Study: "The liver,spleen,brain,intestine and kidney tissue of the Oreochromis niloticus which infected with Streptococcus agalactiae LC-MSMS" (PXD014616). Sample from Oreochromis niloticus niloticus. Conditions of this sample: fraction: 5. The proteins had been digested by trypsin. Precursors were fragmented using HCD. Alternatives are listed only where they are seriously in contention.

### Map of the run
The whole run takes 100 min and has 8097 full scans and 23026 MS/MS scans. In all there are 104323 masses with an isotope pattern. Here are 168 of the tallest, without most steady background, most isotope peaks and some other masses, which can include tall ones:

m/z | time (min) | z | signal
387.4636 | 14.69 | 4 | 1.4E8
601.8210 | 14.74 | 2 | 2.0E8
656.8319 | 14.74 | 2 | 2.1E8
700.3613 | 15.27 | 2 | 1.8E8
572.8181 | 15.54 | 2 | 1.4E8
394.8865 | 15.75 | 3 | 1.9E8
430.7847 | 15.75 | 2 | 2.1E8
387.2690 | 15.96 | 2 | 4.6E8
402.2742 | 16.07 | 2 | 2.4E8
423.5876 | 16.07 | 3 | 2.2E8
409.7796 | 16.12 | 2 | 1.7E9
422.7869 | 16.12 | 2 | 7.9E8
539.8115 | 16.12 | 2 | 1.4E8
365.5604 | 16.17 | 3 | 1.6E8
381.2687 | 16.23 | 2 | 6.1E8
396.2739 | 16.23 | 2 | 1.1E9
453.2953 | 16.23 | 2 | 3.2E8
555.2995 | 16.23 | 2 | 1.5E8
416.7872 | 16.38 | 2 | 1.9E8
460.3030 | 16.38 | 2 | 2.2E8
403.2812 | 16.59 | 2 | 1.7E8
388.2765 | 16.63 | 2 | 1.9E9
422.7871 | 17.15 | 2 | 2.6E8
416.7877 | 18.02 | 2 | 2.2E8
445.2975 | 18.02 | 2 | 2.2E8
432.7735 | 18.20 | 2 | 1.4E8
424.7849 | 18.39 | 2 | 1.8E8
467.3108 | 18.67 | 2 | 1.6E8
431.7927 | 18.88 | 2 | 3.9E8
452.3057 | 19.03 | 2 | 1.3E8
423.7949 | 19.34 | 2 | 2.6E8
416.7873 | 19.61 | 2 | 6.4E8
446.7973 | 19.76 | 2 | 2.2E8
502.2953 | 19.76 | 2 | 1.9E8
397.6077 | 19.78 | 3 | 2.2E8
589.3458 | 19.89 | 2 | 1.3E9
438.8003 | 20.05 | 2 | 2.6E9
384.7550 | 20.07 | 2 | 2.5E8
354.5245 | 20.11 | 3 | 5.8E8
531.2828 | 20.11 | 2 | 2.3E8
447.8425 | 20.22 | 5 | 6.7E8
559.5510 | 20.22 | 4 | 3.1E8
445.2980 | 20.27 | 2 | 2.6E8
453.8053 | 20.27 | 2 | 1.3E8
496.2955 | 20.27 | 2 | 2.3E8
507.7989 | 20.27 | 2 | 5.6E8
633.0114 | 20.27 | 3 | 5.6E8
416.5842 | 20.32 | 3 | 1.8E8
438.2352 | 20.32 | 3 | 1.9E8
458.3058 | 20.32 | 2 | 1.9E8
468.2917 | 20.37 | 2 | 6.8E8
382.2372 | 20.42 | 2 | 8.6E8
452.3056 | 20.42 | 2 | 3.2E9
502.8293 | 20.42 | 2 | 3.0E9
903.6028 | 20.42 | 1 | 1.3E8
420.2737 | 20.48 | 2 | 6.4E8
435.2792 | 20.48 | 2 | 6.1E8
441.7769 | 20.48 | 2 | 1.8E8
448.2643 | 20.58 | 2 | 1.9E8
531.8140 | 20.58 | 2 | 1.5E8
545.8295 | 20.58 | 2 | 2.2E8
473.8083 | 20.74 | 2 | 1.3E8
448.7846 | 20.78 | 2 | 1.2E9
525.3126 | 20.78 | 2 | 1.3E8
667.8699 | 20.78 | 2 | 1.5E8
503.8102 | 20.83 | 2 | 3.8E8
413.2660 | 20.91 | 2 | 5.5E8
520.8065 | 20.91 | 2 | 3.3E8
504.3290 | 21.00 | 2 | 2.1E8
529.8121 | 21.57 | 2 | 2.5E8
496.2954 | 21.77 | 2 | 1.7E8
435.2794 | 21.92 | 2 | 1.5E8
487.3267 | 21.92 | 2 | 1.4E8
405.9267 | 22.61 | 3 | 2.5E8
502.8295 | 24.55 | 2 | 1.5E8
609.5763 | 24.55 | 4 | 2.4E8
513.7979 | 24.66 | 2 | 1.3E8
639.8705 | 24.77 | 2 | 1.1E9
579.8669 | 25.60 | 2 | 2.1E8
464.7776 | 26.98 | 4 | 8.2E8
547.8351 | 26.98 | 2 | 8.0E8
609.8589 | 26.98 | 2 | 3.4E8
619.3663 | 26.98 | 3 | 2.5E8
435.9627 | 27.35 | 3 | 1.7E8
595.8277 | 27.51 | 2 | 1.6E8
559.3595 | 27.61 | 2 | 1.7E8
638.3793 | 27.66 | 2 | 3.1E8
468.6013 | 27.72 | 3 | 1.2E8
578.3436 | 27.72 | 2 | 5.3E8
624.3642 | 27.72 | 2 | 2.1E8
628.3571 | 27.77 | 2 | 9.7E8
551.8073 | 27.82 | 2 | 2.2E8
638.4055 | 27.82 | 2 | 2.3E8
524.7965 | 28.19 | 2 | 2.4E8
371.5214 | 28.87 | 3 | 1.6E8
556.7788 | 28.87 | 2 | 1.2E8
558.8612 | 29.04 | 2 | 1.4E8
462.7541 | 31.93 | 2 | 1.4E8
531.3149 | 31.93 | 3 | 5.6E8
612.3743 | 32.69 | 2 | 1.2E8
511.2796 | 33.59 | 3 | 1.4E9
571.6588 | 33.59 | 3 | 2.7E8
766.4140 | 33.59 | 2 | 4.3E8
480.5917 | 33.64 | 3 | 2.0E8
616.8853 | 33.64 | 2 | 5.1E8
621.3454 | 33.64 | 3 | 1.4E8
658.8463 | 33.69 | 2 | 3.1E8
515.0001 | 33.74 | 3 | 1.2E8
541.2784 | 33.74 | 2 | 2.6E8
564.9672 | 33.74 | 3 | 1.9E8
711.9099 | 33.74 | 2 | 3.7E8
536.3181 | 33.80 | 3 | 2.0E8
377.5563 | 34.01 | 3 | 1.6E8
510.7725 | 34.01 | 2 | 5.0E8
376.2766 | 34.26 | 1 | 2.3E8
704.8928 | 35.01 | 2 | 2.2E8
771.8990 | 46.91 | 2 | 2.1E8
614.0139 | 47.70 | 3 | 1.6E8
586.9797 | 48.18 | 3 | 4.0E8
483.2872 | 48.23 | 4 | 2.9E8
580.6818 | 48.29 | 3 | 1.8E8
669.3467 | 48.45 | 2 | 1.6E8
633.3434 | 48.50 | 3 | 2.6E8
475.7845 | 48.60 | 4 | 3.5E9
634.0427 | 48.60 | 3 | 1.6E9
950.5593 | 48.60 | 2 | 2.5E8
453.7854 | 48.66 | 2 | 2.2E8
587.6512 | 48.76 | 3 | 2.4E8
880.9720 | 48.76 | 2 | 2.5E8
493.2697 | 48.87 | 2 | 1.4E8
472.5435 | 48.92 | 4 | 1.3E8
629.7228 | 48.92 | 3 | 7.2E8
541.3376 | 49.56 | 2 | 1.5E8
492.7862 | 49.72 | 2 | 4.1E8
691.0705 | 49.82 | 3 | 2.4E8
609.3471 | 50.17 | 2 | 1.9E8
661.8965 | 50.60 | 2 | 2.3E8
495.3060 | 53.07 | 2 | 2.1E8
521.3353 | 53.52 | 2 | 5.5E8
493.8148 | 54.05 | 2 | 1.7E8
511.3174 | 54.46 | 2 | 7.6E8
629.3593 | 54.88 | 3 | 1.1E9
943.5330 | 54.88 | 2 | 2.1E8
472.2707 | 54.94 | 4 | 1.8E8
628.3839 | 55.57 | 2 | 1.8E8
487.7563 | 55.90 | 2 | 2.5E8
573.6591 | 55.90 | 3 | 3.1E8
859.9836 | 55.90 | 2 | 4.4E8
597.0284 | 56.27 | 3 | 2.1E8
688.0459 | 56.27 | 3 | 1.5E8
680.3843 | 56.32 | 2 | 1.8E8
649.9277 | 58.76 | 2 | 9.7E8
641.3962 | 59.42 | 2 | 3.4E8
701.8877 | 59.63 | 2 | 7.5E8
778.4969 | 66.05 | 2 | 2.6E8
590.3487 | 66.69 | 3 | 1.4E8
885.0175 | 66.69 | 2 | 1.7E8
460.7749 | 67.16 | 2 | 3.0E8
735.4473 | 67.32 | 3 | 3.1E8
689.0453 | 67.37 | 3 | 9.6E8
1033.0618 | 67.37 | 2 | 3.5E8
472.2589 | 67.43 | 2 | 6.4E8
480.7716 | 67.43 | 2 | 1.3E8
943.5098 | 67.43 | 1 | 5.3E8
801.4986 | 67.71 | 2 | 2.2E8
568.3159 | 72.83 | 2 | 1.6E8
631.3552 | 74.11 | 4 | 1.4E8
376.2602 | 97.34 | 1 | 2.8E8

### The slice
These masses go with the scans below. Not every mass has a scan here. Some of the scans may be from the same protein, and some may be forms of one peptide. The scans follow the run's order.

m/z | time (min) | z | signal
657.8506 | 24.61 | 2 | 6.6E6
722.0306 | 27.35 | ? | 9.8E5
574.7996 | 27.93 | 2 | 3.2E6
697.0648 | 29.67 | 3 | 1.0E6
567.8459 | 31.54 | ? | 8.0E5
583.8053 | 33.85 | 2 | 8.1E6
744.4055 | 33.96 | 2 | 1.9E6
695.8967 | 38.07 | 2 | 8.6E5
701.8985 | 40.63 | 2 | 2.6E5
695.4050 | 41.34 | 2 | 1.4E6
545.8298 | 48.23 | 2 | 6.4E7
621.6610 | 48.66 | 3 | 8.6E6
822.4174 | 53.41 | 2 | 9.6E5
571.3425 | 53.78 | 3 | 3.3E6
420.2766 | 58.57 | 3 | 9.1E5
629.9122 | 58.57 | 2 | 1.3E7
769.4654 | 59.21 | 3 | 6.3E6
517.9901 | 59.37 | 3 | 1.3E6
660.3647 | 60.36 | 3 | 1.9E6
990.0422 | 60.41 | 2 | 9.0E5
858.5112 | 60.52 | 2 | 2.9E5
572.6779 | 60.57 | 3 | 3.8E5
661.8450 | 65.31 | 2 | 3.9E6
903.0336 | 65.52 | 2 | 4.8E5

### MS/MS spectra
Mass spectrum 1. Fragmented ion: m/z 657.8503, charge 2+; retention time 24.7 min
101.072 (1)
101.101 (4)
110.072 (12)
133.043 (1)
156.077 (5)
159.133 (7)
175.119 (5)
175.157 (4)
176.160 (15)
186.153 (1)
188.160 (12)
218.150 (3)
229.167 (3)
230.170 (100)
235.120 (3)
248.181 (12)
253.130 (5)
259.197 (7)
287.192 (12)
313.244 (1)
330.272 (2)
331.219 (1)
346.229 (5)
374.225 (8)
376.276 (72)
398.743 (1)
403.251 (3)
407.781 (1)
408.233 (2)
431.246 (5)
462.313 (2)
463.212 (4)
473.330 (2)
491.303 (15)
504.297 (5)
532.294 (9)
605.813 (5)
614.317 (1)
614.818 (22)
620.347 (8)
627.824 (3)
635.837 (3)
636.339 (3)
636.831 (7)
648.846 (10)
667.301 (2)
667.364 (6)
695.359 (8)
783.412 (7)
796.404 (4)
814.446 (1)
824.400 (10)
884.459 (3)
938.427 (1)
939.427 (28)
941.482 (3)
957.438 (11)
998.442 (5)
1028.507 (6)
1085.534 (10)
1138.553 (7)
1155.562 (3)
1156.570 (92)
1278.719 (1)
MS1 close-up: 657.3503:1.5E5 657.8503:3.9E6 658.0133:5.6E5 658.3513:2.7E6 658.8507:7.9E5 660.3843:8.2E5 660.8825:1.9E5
Matches: {"[TMT6plex]-GSGTYEDK[TMT6plex]": "99%"}
Source protein: Tubulin polymerization-promoting protein family member 2 (TPPP2, A0A669AW35)
Fragment assignments:
- 230.17: whole tag
- 259.20: a1
- 287.19: b1
- 346.23: a2
- 374.23: b2
- 376.28: y1
- 403.25: a3
- 431.25: b3
- 491.30: y2
- 504.30: a4
- 532.29: b4
- 620.35: y3
- 648.85: p-18^2
- 667.36: a5
- 695.36: b5
- 783.41: y4
- 796.40: a6
- 824.40: b6
- 884.46: y5
- 939.43: b7
- 941.48: y6
- 1028.51: y7

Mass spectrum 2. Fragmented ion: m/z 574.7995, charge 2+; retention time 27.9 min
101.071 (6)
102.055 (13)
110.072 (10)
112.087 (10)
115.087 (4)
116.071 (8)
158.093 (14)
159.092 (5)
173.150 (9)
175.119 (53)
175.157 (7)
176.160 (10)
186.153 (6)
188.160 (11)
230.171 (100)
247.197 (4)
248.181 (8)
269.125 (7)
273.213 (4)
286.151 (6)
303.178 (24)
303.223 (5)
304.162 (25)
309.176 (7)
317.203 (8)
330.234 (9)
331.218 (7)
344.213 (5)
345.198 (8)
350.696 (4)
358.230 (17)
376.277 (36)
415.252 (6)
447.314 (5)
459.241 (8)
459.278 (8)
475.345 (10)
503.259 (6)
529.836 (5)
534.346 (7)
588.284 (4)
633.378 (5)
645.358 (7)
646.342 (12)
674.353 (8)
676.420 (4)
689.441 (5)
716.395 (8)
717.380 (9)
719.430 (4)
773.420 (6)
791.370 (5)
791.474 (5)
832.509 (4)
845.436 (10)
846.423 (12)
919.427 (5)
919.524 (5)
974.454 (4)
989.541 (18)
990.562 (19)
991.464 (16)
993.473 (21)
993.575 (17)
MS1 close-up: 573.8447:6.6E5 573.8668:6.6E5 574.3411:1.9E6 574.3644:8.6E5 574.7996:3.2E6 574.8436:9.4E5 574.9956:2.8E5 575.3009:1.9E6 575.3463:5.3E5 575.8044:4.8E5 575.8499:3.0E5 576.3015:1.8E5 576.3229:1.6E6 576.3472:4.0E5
Matches: {"[TMT6plex]-TWEAEQR": "95%"}
Source protein: Coiled-coil domain containing 88B (ccdc88b, A0A669D516)
Fragment assignments:
- 101.07: imm Q
- 102.06: imm E
- 112.09: imm R-17
- 158.09: y1-17
- 159.09: imm W
- 175.12: y1
- 230.17: whole tag
- 286.15: y2-17
- 303.18: y2
- 303.22: a1
- 331.22: b1
- 503.26: y4
- 646.34: b3
- 717.38: b4
- 846.42: b5

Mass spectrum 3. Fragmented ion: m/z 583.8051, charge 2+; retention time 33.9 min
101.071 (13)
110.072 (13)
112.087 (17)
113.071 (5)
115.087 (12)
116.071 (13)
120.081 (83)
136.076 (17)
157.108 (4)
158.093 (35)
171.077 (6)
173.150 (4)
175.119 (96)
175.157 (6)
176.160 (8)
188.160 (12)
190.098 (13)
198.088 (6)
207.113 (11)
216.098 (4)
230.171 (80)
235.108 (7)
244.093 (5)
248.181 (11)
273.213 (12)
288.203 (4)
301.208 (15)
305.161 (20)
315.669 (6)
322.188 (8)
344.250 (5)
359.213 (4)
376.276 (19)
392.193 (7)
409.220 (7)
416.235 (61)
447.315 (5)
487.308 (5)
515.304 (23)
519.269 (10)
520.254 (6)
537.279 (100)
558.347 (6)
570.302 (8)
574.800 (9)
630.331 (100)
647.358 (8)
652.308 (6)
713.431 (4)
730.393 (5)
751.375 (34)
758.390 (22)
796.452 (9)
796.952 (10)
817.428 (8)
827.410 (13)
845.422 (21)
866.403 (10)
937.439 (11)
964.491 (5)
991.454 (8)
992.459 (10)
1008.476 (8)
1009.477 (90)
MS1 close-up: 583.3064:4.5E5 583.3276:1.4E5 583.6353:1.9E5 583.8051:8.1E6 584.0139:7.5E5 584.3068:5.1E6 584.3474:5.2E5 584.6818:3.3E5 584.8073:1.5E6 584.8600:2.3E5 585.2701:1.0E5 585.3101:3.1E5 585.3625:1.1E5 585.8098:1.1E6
Matches: {"[TMT6plex]-ADVDQSFR": "99%"}
Source protein: Thyroxine-binding globulin (LOC100712102, I3JXF1)
Fragment assignments:
- 101.07: imm Q
- 112.09: imm R-17
- 120.08: imm F
- 157.11: y1-18
- 158.09: y1-17
- 175.12: y1
- 198.09: QS-18 internal
- 207.11: SF-28 internal
- 216.10: QS internal
- 230.17: whole tag
- 235.11: SF internal
- 244.09: DQ internal
- 273.21: a1
- 301.21: b1
- 305.16: y2-17
- 322.19: y2
- 392.19: y3-17
- 409.22: y3
- 416.24: b2
- 487.31: a3
- 515.30: b3
- 519.27: y4-18
- 520.25: y4-17
- 537.28: y4
- 574.80: p-18^2
- 630.33: b4
- 652.31: y5
- 730.39: a5
- 751.38: y6
- 758.39: b5
- 817.43: a6
- 827.41: b6-18
- 845.42: b6
- 866.40: y7

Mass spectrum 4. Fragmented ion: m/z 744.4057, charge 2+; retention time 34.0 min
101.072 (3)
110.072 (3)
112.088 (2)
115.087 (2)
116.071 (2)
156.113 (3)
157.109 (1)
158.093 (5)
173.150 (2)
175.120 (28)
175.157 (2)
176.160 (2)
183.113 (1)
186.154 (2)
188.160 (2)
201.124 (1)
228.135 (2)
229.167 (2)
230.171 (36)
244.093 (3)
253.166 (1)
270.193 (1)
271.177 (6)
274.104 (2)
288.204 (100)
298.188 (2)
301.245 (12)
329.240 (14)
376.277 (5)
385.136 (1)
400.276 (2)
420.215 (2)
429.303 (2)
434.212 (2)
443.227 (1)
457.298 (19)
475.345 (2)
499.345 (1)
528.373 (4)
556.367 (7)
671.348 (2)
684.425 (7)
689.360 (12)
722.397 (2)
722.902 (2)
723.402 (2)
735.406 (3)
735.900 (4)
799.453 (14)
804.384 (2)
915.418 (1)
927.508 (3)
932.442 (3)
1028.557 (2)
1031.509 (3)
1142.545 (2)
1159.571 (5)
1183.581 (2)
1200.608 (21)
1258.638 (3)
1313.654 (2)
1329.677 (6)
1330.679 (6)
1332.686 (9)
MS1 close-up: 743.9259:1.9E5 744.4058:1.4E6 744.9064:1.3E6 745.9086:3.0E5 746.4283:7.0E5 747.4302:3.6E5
Matches: {"[TMT6plex]-VQVQDQTGDIR": "99%"}
Source protein: Ig-like domain-containing protein (A0A669CS09)
Fragment assignments:
- 101.07: imm Q
- 112.09: imm R-17
- 157.11: y1-18
- 158.09: y1-17
- 175.12: y1
- 228.14: QV internal
- 230.17: whole tag
- 244.09: QD internal
- 270.19: y2-18
- 271.18: y2-17
- 274.10: TGD internal
- 288.20: y2
- 301.25: a1
- 329.24: b1
- 429.30: a2
- 443.23: y4-17
- 457.30: b2
- 528.37: a3
- 556.37: b3
- 671.35: y6-18
- 684.43: b4
- 689.36: y6
- 735.41: p-18^2
- 799.45: b5
- 804.38: y7
- 915.42: y8-17
- 927.51: b6
- 932.44: y8
- 1028.56: b7
- 1031.51: y9
- 1142.55: y10-17
- 1159.57: y10
- 1183.58: b9-17
- 1200.61: b9

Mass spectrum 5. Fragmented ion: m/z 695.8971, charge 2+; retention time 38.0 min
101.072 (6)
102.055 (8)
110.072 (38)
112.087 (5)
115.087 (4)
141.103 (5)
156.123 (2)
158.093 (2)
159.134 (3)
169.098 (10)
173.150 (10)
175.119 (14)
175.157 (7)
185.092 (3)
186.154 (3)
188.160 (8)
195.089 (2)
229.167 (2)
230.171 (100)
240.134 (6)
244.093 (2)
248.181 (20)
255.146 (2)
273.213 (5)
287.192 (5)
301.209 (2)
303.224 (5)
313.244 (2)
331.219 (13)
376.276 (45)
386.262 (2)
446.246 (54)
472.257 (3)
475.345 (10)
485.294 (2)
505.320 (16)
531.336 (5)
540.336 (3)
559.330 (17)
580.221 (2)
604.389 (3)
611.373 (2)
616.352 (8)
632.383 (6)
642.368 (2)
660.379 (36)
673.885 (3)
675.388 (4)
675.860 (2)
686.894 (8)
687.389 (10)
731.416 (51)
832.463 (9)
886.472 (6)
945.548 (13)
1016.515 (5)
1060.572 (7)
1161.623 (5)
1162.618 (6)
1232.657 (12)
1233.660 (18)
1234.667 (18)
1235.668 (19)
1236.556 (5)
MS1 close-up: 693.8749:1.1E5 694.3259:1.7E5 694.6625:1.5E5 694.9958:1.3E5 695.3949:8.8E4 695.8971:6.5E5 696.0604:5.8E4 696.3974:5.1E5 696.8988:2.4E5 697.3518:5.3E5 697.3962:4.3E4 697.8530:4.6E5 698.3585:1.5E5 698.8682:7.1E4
Matches: {"[TMT6plex]-TDLTPEEK[TMT6plex]": "99%"}
Source protein: Utrophin (utrn, A0A669DXU1)
Fragment assignments:
- 102.06: imm E
- 230.17: whole tag
- 303.22: a1
- 331.22: b1
- 376.28: y1
- 446.25: b2
- 505.32: y2
- 531.34: a3
- 559.33: b3
- 616.35: y3-18
- 632.38: a4
- 642.37: b4-18
- 660.38: b4
- 686.89: p-18^2
- 687.39: p-17^2
- 731.42: y4
- 832.46: y5
- 886.47: b6
- 945.55: y6
- 1060.57: y7

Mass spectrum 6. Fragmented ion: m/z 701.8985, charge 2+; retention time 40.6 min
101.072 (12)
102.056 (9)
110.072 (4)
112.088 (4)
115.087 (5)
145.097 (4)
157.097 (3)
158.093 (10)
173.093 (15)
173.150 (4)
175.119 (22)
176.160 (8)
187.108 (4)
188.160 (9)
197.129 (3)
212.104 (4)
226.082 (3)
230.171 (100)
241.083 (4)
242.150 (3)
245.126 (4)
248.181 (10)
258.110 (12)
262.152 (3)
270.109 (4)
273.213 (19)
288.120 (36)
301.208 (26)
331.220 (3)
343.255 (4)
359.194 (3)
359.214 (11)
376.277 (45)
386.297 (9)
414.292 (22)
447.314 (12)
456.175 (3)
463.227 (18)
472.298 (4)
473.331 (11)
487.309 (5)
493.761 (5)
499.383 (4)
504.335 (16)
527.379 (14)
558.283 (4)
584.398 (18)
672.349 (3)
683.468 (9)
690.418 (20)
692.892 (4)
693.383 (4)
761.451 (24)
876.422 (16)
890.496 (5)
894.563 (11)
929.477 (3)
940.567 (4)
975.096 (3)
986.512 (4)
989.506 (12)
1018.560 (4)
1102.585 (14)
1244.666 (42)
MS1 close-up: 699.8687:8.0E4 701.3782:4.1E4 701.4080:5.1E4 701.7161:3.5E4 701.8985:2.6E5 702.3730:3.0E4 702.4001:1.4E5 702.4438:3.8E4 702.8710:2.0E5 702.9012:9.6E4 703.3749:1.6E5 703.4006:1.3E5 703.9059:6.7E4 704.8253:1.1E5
Matches: {"[TMT6plex]-ALLGVQESNSR": "99%"}
Source protein: IQ motif containing GTPase activating protein 2 (IQGAP2, I3KGQ1)
Fragment assignments:
- 101.07: imm Q
- 102.06: imm E
- 112.09: imm R-17
- 158.09: y1-17
- 175.12: y1
- 230.17: whole tag
- 245.13: y2-17
- 262.15: y2
- 273.21: a1
- 301.21: b1
- 386.30: a2
- 414.29: b2
- 463.23: y4
- 499.38: a3
- 527.38: b3
- 584.40: b4
- 683.47: b5
- 692.89: p-18^2
- 693.38: p-17^2
- 876.42: y8
- 940.57: b7
- 989.51: y9
- 1102.59: y10

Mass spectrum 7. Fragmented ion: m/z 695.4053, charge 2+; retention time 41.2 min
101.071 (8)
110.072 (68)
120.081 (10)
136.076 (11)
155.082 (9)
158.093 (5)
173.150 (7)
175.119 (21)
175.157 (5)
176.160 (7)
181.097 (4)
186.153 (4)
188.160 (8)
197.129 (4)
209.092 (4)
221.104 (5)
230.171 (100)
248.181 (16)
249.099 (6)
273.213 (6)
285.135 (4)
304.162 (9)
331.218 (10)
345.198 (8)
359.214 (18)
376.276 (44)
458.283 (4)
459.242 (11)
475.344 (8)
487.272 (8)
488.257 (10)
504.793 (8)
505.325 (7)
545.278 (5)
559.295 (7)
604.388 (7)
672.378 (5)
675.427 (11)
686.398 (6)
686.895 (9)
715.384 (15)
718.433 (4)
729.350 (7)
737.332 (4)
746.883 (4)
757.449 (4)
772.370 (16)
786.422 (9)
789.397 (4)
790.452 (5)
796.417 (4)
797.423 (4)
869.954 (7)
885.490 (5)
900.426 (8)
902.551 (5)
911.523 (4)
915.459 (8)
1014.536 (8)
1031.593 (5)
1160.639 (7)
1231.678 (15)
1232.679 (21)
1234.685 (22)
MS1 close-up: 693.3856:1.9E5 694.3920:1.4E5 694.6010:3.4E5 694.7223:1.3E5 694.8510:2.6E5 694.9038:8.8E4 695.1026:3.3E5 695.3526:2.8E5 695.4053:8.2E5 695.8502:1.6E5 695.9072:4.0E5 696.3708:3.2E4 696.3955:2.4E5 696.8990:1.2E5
Matches: {"[TMT6plex]-EEALNEVK[TMT6plex]": "85%", "[TMT6plex]-EEAINEVK[TMT6plex]": "5%"}
Mass alone cannot separate the I and L versions.
Source protein: Utrophin (utrn, A0A669DXU1)
Fragment assignments under the best match:
- 230.17: whole tag
- 331.22: a1
- 359.21: b1
- 376.28: y1
- 475.34: y2
- 488.26: b2
- 559.30: b3
- 604.39: y3
- 672.38: b4
- 686.40: p-18^2
- 686.90: p-17^2
- 718.43: y4
- 786.42: b5
- 902.55: y6
- 915.46: b6
- 1014.54: b7
- 1031.59: y7

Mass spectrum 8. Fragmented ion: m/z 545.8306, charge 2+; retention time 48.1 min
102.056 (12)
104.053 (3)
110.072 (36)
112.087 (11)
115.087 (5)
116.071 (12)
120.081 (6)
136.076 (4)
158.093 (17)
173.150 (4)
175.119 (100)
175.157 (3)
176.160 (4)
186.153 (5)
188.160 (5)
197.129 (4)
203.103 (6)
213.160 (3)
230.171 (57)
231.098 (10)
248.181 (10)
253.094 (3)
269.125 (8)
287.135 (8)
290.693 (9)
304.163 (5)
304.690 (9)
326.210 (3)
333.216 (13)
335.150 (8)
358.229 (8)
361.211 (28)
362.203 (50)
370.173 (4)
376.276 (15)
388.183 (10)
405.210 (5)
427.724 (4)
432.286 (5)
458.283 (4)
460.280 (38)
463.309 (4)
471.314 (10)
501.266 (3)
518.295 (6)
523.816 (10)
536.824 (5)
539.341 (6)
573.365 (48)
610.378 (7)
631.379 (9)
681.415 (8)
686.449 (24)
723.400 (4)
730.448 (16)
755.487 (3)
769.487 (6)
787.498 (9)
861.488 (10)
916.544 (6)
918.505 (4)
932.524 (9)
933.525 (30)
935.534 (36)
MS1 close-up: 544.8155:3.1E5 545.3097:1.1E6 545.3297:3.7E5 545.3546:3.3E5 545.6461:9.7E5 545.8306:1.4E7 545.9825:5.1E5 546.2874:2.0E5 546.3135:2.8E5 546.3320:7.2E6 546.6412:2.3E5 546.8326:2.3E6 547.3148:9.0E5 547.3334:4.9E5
Matches: {"[TMT6plex]-MVIITER": "99%"}
Source protein: Thyroxine-binding globulin (LOC100712102, I3JXF1)
Fragment assignments:
- 102.06: imm E
- 104.05: imm M
- 112.09: imm R-17
- 158.09: y1-17
- 175.12: y1
- 203.10: TE-28 internal
- 213.16: VI internal
- 230.17: whole tag
- 231.10: TE internal
- 287.14: y2-17
- 304.16: y2
- 333.22: a1
- 361.21: b1
- 388.18: y3-17
- 405.21: y3
- 432.29: a2
- 460.28: b2
- 501.27: y4-17
- 518.30: y4
- 536.82: p-18^2
- 573.37: b3
- 631.38: y5
- 686.45: b4
- 730.45: y6
- 769.49: b5-18
- 787.50: b5
- 916.54: b6

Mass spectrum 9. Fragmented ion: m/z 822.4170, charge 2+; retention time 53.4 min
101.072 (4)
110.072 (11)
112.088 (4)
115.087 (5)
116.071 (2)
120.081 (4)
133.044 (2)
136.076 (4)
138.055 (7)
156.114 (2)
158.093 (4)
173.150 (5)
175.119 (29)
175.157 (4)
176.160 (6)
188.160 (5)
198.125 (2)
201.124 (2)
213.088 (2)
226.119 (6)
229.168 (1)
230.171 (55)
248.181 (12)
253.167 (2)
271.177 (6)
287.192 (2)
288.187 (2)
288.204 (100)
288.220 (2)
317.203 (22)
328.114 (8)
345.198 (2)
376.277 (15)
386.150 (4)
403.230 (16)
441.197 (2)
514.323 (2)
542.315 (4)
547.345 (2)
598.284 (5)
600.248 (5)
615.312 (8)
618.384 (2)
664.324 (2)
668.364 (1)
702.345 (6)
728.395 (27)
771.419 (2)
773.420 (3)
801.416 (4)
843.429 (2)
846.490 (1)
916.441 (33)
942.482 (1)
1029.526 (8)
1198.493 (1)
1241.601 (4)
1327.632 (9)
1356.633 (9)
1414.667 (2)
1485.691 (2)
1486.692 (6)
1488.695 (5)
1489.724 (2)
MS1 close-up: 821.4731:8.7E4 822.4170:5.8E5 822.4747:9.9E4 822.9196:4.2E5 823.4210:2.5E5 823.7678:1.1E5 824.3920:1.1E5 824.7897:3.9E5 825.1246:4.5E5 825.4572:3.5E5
Matches: {"[TMT6plex]-SPQC[Carbamidomethyl]VDIPDDLR": "99%"}
Source protein: Secreted frizzled-related protein 1 (SFRP1, I3KGM0)
Fragment assignments:
- 101.07: imm Q
- 112.09: imm R-17
- 133.04: imm C(cam)
- 158.09: y1-17
- 175.12: y1
- 198.13: PQ-28 internal
- 213.09: PD internal
- 226.12: PQ internal
- 230.17: whole tag
- 271.18: y2-17
- 288.20: y2
- 317.20: b1
- 328.11: PDD internal
- 386.15: PQC[Carbamidomethyl] internal
- 403.23: y3
- 441.20: DIPD internal
- 514.32: a3
- 542.32: b3
- 598.28: y5-17
- 600.25: PQC[Carbamidomethyl]VD internal
- 615.31: y5
- 664.32: y11^2
- 702.35: b4
- 728.40: y6
- 773.42: a5
- 801.42: b5
- 843.43: y7
- 916.44: b6
- 1029.53: b7
- 1241.60: b9
- 1327.63: y11
- 1356.63: b10

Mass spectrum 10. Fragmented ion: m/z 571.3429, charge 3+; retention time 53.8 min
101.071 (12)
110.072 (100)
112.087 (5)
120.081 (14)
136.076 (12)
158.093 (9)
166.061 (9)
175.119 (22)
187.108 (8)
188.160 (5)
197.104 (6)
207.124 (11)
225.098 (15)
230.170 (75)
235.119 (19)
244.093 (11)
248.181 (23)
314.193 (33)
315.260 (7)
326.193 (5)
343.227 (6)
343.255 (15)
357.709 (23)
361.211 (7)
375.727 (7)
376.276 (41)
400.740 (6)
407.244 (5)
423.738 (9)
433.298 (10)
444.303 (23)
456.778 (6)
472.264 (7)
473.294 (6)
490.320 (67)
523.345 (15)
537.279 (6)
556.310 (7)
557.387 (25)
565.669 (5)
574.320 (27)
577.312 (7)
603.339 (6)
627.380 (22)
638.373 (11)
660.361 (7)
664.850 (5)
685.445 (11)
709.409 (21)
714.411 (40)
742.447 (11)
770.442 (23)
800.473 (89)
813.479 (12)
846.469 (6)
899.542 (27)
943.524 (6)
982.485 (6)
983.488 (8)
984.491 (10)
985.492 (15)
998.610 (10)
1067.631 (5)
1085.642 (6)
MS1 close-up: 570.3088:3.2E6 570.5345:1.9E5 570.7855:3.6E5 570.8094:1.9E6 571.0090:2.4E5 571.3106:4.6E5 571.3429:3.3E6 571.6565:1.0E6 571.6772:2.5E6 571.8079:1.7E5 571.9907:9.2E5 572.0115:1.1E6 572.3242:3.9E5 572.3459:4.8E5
Matches: {"[TMT6plex]-ITLQDVVSHNK[TMT6plex]": "99%"}
Source protein: IQ motif containing GTPase activating protein 2 (IQGAP2, I3KGQ1)
Fragment assignments:
- 101.07: imm Q
- 110.07: imm H
- 187.11: VS internal
- 197.10: SH-28 internal
- 225.10: SH internal
- 230.17: whole tag
- 244.09: QD internal
- 314.19: y3^2
- 315.26: a1
- 343.26: b1
- 357.71: y4^2
- 376.28: y1
- 407.24: y5^2
- 444.30: b2
- 456.78: y6^2
- 473.29: y2-17
- 490.32: y2
- 557.39: b3
- 565.67: p-17^3
- 603.34: b9-17^2
- 627.38: y3
- 660.36: b10-17^2
- 685.45: b4
- 714.41: y4
- 800.47: b5
- 813.48: y5
- 899.54: b6
- 998.61: b7
- 1067.63: b8-18
- 1085.64: b8

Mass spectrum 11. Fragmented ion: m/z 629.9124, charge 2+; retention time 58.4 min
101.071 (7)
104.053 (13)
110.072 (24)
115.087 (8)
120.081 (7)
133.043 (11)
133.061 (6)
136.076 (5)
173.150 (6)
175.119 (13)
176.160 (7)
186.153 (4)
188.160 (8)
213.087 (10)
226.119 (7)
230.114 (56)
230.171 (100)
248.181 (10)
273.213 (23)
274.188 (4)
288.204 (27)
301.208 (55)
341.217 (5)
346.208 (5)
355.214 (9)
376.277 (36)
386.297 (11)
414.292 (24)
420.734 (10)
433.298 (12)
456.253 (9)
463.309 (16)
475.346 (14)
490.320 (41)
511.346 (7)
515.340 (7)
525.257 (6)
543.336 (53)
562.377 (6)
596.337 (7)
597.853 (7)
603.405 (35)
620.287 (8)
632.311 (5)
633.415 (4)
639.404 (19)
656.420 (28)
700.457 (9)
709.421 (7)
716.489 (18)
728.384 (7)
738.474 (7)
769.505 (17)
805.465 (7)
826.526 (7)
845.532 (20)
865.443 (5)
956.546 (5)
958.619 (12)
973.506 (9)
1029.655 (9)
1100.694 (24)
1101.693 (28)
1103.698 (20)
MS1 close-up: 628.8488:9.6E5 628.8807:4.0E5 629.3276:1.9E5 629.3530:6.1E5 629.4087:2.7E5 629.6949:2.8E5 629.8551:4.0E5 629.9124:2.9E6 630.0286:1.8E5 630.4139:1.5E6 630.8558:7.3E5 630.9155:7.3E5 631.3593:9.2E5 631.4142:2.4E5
Matches: {"[TMT6plex]-AIEILGGK[TMT6plex]": "99%"}
Source protein: Fumarate hydratase, mitochondrial (FH, I3KYC9)
Fragment assignments:
- 230.17: whole tag
- 273.21: a1
- 301.21: b1
- 341.22: ILGG internal
- 376.28: y1
- 386.30: a2
- 414.29: b2
- 433.30: y2
- 490.32: y3
- 515.34: a3
- 543.34: b3
- 603.41: y4
- 656.42: b4
- 716.49: y5
- 769.51: b5
- 826.53: b6
- 845.53: y6
- 958.62: y7

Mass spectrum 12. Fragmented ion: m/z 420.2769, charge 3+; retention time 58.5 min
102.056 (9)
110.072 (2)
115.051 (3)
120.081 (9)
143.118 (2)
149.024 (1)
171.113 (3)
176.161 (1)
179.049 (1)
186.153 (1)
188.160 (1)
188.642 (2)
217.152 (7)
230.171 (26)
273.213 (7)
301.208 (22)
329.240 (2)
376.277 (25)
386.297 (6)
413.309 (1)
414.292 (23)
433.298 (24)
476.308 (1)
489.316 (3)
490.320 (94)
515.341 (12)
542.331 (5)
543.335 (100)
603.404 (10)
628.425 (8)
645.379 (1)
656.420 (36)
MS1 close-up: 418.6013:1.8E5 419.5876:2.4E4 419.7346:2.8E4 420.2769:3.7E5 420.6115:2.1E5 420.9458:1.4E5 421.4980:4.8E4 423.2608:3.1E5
The same neutral mass as scan 11, in a different charge state and at about the same time. Recurring here: scan 11's b1, b2, b3, b4, y1, y2, y3 and y4.
Matches: {"[TMT6plex]-AIEILGGK[TMT6plex]": "99%"}
Source protein: Fumarate hydratase, mitochondrial (FH, I3KYC9)
Fragment assignments:
- 102.06: imm E
- 115.05: GG internal
- 143.12: LG-28 internal
- 171.11: LG internal
- 188.64: y1^2
- 217.15: y2^2
- 230.17: whole tag
- 273.21: a1
- 301.21: b1
- 376.28: y1
- 386.30: a2
- 414.29: b2
- 433.30: y2
- 490.32: y3
- 515.34: a3
- 543.34: b3
- 603.40: y4
- 628.43: a4
- 656.42: b4

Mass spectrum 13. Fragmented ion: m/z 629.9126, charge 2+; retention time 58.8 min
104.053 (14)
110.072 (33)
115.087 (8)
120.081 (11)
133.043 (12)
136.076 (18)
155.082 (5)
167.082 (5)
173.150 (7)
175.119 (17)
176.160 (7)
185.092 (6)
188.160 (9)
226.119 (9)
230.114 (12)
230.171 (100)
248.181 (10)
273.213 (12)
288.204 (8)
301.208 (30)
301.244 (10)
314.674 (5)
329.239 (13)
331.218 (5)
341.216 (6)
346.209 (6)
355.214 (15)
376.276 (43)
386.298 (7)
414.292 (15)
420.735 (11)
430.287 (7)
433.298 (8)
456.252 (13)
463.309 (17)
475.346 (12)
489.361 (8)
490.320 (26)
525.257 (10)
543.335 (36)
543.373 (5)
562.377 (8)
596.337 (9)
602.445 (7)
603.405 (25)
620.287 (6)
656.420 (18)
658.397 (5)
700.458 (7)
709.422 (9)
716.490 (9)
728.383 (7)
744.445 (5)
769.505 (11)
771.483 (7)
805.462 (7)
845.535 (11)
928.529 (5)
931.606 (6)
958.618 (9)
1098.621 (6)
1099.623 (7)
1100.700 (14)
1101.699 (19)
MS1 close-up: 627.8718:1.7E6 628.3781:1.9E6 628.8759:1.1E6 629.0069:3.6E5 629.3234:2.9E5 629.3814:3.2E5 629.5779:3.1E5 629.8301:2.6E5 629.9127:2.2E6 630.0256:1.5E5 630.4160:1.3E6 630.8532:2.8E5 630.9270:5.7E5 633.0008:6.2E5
The same precursor as scan 11 and at about the same time. Shared peaks include that scan's b5, y1, y2, y3, y4, y5, y6 and y7.
Matches: {"[TMT6plex]-AIEILGGK[TMT6plex]": "99%"}
Source protein: Fumarate hydratase, mitochondrial (FH, I3KYC9)
Fragment assignments:
- 230.17: whole tag
- 273.21: a1
- 301.21: b1
- 376.28: y1
- 386.30: a2
- 414.29: b2
- 433.30: y2
- 490.32: y3
- 543.34: b3
- 603.41: y4
- 656.42: b4
- 716.49: y5
- 769.51: b5
- 845.54: y6
- 958.62: y7

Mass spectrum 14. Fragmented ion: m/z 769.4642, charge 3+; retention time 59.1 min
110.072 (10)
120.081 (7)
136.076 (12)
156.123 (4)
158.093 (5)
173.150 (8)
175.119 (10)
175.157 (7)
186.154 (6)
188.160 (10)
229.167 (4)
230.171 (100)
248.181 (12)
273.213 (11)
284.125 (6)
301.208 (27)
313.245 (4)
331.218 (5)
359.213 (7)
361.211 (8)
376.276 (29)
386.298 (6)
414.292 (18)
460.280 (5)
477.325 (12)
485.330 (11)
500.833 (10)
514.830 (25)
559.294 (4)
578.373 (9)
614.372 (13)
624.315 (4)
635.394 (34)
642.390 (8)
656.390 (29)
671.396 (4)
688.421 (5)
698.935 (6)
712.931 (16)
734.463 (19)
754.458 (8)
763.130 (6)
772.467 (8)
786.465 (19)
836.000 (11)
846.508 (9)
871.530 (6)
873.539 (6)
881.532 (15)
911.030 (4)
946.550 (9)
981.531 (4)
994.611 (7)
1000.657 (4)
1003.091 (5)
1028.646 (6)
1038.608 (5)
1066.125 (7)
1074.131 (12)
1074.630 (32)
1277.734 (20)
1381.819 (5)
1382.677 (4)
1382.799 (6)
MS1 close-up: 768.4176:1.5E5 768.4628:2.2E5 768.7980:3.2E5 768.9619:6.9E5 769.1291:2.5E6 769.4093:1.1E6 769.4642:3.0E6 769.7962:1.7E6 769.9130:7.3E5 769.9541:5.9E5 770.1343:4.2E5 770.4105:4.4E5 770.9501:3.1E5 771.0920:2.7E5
Matches: {"[TMT6plex]-ALAEGK[TMT6plex]PGELFVGTTK[TMT6plex] via the M+1 peak": "99%"}
Source protein: EMAP like 2 (EML2, A0A669F4Z6)
Fragment assignments:
- 120.08: imm F
- 230.17: whole tag
- 273.21: a1
- 284.13: PGE internal
- 301.21: b1
- 376.28: y1
- 386.30: a2
- 414.29: b2
- 477.33: y2
- 485.33: b3
- 514.83: b6^2
- 578.37: y3
- 614.37: b4
- 635.39: y4
- 656.39: b9^2
- 671.40: b5
- 712.93: b10^2
- 734.46: y5
- 763.13: p-18^3
- 786.47: b11^2
- 836.00: b12^2
- 846.51: y12^2
- 881.53: y6
- 911.03: y13^2
- 946.55: y14^2
- 994.61: y7
- 1000.66: a6
- 1003.09: y15^2
- 1028.65: b6
- 1277.73: y10

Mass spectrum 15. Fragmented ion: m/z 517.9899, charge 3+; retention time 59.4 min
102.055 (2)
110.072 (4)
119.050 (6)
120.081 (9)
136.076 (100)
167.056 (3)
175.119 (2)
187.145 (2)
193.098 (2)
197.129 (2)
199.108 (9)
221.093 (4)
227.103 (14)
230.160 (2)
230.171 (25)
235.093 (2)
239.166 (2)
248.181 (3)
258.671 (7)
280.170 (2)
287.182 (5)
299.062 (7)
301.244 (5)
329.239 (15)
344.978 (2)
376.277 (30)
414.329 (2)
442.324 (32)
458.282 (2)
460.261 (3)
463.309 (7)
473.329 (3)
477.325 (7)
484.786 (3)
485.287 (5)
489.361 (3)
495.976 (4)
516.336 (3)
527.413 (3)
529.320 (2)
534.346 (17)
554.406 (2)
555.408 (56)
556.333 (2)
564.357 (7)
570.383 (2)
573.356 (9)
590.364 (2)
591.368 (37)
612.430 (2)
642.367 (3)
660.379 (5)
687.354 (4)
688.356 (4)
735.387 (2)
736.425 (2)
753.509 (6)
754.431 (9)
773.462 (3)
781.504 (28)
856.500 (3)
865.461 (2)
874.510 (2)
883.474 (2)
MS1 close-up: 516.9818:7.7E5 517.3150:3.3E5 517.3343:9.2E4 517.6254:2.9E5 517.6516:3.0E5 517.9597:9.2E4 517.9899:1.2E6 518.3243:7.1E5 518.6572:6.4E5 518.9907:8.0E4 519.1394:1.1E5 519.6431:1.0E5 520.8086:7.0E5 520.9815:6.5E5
Matches: {"[TMT6plex]-TEISLTLTSK[TMT6plex] via the M+1 peak": "90%"}
Source protein: IQ motif containing GTPase activating protein 2 (IQGAP2, I3KGQ1)
Fragment assignments:
- 102.06: imm E
- 230.17: whole tag
- 376.28: y1
- 460.26: b2
- 463.31: y2
- 564.36: y3
- 642.37: b4-18
- 660.38: b4
- 773.46: b5
- 856.50: b6-18
- 874.51: b6

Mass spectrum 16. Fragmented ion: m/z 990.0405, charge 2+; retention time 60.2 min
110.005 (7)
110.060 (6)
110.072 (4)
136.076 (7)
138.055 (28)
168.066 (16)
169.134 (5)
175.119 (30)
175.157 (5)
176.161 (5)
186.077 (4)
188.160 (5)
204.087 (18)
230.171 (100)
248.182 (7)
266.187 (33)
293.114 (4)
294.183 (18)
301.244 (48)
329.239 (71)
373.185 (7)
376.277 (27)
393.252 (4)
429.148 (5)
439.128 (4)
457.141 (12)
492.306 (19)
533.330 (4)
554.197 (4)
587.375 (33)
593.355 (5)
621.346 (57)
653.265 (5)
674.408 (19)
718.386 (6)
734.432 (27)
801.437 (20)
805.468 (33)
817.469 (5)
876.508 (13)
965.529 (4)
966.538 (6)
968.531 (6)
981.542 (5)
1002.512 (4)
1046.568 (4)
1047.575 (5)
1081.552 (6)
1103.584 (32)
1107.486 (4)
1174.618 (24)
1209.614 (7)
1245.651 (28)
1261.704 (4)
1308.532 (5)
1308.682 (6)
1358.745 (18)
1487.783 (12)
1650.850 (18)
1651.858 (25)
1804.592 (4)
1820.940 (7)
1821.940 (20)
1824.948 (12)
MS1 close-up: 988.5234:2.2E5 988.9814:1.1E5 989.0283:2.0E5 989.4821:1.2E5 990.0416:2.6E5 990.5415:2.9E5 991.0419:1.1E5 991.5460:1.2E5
Matches: {"[TMT6plex]-VYELAAGGTAVGTGLNTR": "99%"}
Source protein: Fumarate hydratase, mitochondrial (FH, I3KYC9)
Fragment assignments:
- 136.08: imm Y
- 175.12: y1
- 230.17: whole tag
- 293.11: YE internal
- 301.24: a1
- 329.24: b1
- 373.19: y3-17
- 492.31: b2
- 593.36: a3
- 621.35: b3
- 718.39: y7
- 734.43: b4
- 805.47: b5
- 876.51: b6
- 1046.57: y11
- 1047.58: y11 isotope
- 1103.58: y12
- 1174.62: y13
- 1245.65: y14
- 1261.70: b11
- 1358.75: y15
- 1487.78: y16
- 1650.85: y17
- 1651.86: y17 isotope

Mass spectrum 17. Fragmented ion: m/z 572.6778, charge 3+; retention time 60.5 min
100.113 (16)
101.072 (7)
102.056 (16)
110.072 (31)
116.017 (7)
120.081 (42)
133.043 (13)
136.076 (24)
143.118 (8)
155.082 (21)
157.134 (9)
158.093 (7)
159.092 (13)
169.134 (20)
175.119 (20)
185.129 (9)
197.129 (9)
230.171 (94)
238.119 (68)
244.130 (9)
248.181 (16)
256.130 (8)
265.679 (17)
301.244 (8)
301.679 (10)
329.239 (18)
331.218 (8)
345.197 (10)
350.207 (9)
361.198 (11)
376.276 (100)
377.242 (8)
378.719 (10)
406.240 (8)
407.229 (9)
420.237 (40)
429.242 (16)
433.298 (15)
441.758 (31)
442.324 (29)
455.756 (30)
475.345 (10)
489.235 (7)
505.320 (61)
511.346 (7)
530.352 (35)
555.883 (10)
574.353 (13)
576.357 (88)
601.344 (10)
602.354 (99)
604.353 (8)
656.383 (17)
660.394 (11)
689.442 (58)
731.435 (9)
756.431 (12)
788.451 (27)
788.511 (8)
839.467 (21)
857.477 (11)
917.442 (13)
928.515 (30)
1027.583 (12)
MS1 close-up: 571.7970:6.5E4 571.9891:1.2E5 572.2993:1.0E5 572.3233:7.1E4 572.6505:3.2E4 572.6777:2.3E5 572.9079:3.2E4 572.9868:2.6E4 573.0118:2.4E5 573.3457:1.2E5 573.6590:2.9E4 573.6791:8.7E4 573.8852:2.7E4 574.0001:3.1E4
Matches: {"[TMT6plex]-VLC[Carbamidomethyl]PGTAVLAEK[TMT6plex]": "99%"}
Source protein: Guanine nucleotide exchange factor MSS4 (RABIF, A0A669EZQ1)
Fragment assignments:
- 102.06: imm E
- 133.04: imm C(cam)
- 230.17: whole tag
- 238.12: PGT-18 internal
- 256.13: PGT internal
- 301.24: a1
- 329.24: b1
- 376.28: y1
- 442.32: b2
- 505.32: y2
- 576.36: y3
- 602.35: b3
- 689.44: y4
- 756.43: b5
- 788.51: y5
- 839.47: b6-18
- 857.48: b6
- 928.52: b7
- 1027.58: b8

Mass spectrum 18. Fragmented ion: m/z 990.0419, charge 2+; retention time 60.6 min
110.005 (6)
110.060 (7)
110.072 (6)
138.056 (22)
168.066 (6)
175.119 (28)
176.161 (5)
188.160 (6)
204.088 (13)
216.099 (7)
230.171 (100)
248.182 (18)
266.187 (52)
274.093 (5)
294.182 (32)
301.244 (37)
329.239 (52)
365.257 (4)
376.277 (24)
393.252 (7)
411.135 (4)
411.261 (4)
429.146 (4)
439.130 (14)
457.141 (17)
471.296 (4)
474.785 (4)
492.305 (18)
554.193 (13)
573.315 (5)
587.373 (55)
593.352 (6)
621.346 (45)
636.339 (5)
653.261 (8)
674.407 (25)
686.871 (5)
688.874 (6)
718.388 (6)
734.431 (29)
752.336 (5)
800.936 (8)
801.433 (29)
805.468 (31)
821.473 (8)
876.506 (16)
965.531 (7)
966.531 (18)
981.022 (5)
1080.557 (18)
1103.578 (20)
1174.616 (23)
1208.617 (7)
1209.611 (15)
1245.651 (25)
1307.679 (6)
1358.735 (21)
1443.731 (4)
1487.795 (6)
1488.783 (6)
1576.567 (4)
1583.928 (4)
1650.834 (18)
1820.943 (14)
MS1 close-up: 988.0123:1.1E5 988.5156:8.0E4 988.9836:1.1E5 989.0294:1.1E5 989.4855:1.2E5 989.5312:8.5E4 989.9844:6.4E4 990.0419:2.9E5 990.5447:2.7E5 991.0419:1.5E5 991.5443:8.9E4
The same precursor as scan 16 and at about the same time. The peaks in common include that scan's y1, y7, y12, y13, y14, y15, y16 and y17.
Matches: {"[TMT6plex]-VYELAAGGTAVGTGLNTR": "90%"}
Source protein: Fumarate hydratase, mitochondrial (FH, I3KYC9)
Fragment assignments:
- 175.12: y1
- 216.10: GGT internal
- 230.17: whole tag
- 301.24: a1
- 329.24: b1
- 492.31: b2
- 593.35: a3
- 621.35: b3
- 718.39: y7
- 734.43: b4
- 805.47: b5
- 876.51: b6
- 981.02: p-18^2
- 1103.58: y12
- 1174.62: y13
- 1245.65: y14
- 1358.74: y15
- 1487.80: y16
- 1650.83: y17

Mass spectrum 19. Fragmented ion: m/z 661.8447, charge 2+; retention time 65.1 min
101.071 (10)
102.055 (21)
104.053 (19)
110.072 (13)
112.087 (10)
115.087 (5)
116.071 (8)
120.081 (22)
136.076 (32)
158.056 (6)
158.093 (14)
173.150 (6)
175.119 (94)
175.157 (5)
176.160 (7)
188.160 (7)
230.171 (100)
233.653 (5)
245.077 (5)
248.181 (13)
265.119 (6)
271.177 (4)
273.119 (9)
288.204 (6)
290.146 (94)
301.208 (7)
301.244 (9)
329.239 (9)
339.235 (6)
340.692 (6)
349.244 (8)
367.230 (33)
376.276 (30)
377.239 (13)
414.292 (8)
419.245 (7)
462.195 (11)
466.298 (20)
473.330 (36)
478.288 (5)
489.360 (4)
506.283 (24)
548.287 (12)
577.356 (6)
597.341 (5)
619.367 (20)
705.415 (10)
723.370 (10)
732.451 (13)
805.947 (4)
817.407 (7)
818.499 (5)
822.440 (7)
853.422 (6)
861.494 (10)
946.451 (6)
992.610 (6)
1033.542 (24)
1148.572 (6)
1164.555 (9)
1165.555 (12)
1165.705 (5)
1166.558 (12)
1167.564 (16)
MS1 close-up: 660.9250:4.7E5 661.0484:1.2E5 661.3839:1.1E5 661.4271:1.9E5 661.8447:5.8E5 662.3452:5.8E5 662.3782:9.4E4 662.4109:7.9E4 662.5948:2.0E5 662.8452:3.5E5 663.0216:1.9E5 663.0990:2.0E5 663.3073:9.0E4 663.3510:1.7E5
Matches: {"[TMT6plex]-FELLEGDDR": "99%"}
Source protein: IQ motif containing GTPase activating protein 2 (IQGAP2, I3KGQ1)
Fragment assignments:
- 102.06: imm E
- 112.09: imm R-17
- 120.08: imm F
- 158.09: y1-17
- 175.12: y1
- 230.17: whole tag
- 273.12: y2-17
- 290.15: y2
- 349.24: a1
- 377.24: b1
- 462.20: y4
- 478.29: a2
- 506.28: b2
- 619.37: b3
- 732.45: b4
- 817.41: y7
- 861.49: b5
- 946.45: y8
- 1033.54: b7
- 1148.57: b8

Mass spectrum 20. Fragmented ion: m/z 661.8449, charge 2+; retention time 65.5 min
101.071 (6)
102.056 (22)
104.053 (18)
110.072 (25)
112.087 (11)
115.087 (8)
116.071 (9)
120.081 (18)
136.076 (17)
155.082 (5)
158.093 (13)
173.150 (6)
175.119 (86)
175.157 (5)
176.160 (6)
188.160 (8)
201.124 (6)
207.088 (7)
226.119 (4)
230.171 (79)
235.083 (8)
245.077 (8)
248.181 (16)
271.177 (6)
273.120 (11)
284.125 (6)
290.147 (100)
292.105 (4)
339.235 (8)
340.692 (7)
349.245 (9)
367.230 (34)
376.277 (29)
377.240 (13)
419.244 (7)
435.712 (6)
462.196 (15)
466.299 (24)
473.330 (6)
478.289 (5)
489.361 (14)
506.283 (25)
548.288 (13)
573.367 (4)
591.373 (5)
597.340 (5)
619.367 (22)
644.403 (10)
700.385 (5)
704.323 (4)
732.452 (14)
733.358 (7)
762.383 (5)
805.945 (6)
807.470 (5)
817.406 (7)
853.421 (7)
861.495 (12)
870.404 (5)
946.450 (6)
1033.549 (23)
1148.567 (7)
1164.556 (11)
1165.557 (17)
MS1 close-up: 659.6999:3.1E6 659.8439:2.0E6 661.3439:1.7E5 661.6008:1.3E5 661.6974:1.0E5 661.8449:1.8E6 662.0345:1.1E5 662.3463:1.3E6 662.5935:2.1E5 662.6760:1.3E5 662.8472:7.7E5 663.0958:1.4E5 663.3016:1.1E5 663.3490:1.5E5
Same precursor as scan 19 and at about the same time. The peaks in common include scan 19's b5, b7, b8, y1, y2, y4, y7 and y8.
Matches: {"[TMT6plex]-FELLEGDDR": "99%"}
Source protein: IQ motif containing GTPase activating protein 2 (IQGAP2, I3KGQ1)
Fragment assignments:
- 102.06: imm E
- 112.09: imm R-17
- 120.08: imm F
- 158.09: y1-17
- 175.12: y1
- 230.17: whole tag
- 273.12: y2-17
- 290.15: y2
- 349.25: a1
- 377.24: b1
- 462.20: y4
- 478.29: a2
- 506.28: b2
- 591.37: a3
- 619.37: b3
- 704.32: y6
- 732.45: b4
- 817.41: y7
- 861.50: b5
- 946.45: y8
- 1033.55: b7
- 1148.57: b8

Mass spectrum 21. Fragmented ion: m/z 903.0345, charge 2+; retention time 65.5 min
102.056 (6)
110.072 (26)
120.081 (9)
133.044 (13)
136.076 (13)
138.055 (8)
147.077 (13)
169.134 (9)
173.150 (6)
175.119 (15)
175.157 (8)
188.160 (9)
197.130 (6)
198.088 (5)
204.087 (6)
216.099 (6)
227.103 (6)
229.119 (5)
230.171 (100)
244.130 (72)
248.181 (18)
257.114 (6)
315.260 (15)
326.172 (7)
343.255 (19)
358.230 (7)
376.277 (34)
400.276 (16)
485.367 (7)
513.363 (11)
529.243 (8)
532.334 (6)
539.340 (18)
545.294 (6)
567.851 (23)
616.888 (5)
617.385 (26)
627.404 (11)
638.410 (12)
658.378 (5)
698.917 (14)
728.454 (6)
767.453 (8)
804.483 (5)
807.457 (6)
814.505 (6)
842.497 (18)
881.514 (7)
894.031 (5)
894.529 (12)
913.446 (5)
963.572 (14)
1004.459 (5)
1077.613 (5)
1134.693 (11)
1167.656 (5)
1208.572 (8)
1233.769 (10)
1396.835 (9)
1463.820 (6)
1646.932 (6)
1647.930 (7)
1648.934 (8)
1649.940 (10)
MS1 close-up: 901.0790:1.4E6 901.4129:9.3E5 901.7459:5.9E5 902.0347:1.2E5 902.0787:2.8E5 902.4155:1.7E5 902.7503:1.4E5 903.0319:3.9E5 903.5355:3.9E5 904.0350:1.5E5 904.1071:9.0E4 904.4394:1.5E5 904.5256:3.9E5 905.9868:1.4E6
Matches: {"[TMT6plex]-LGLNTNPVEVYK[TMT6plex]": "99%"}
Source protein: IQ motif containing GTPase activating protein 2 (IQGAP2, I3KGQ1)
Fragment assignments:
- 102.06: imm E
- 136.08: imm Y
- 230.17: whole tag
- 315.26: a1
- 326.17: PVE internal
- 343.26: b1
- 376.28: y1
- 400.28: b2
- 485.37: a3
- 513.36: b3
- 539.34: y2
- 627.40: b4
- 638.41: y3
- 728.45: b5
- 767.45: y4
- 814.51: a6
- 842.50: b6
- 894.03: p-18^2
- 894.53: p-17^2
- 963.57: y6
- 1077.61: y7
- 1167.66: b9

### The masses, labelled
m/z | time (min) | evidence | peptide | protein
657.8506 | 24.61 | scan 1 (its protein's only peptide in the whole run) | [TMT6plex]-GSGTYEDK[TMT6plex] | TPPP2 (rests on one peptide)
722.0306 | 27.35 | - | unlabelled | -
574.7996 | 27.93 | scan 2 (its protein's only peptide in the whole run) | [TMT6plex]-TWEAEQR | ccdc88b (rests on one peptide)
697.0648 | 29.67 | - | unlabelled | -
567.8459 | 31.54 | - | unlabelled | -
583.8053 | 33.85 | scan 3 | [TMT6plex]-ADVDQSFR | Thyroxine-binding globulin (I3JXF1)
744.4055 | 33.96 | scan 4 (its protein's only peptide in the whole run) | [TMT6plex]-VQVQDQTGDIR | Ig-like domain-containing protein (A0A669CS09) (rests on one peptide)
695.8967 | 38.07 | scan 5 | [TMT6plex]-TDLTPEEK[TMT6plex] | utrn
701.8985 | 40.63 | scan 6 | [TMT6plex]-ALLGVQESNSR | IQGAP2
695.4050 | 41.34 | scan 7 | [TMT6plex]-EEALNEVK[TMT6plex] | utrn
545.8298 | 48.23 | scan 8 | [TMT6plex]-MVIITER | Thyroxine-binding globulin (I3JXF1)
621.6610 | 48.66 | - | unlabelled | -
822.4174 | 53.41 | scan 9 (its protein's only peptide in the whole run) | [TMT6plex]-SPQC[Carbamidomethyl]VDIPDDLR | SFRP1 (rests on one peptide)
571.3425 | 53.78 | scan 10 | [TMT6plex]-ITLQDVVSHNK[TMT6plex] | IQGAP2
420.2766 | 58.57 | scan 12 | [TMT6plex]-AIEILGGK[TMT6plex] | Fumarate hydratase, mitochondrial (I3KYC9)
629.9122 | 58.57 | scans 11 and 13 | [TMT6plex]-AIEILGGK[TMT6plex] | Fumarate hydratase, mitochondrial (I3KYC9)
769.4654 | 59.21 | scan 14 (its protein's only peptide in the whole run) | [TMT6plex]-ALAEGK[TMT6plex]PGELFVGTTK[TMT6plex] via the M+1 peak | EML2 (rests on one peptide)
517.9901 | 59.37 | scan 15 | [TMT6plex]-TEISLTLTSK[TMT6plex] via the M+1 peak | IQGAP2
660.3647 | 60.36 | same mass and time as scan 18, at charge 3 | [TMT6plex]-VYELAAGGTAVGTGLNTR | Fumarate hydratase, mitochondrial (I3KYC9)
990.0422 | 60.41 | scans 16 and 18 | [TMT6plex]-VYELAAGGTAVGTGLNTR | Fumarate hydratase, mitochondrial (I3KYC9)
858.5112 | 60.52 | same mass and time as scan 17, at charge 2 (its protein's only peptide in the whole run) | [TMT6plex]-VLC[Carbamidomethyl]PGTAVLAEK[TMT6plex] | RABIF (rests on one peptide)
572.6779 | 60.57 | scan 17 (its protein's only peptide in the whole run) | [TMT6plex]-VLC[Carbamidomethyl]PGTAVLAEK[TMT6plex] | RABIF (rests on one peptide)
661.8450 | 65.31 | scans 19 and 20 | [TMT6plex]-FELLEGDDR | IQGAP2
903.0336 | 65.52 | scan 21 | [TMT6plex]-LGLNTNPVEVYK[TMT6plex] | IQGAP2

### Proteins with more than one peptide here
- Scans 3 and 8: 2 peptides of Thyroxine-binding globulin (LOC100712102, I3JXF1). These scans cover residues 106-113 and 382-388 of its 404 residues.
- Scans 5 and 7: 2 peptides of Utrophin (utrn, A0A669DXU1). These scans cover residues 563-570 and 2233-2240 of its 2994 residues.
- Scans 6, 10, 15, 19, 20 and 21: 5 peptides of IQ motif containing GTPase activating protein 2 (IQGAP2, I3KGQ1). These scans cover residues 332-342, 924-934, 1083-1094 and 1361-1379 of its 1662 residues.
- Scans 11, 12, 13, 16 and 18: 2 peptides of Fumarate hydratase, mitochondrial (FH, I3KYC9). These scans cover residues 150-157 and 258-275 of its 499 residues.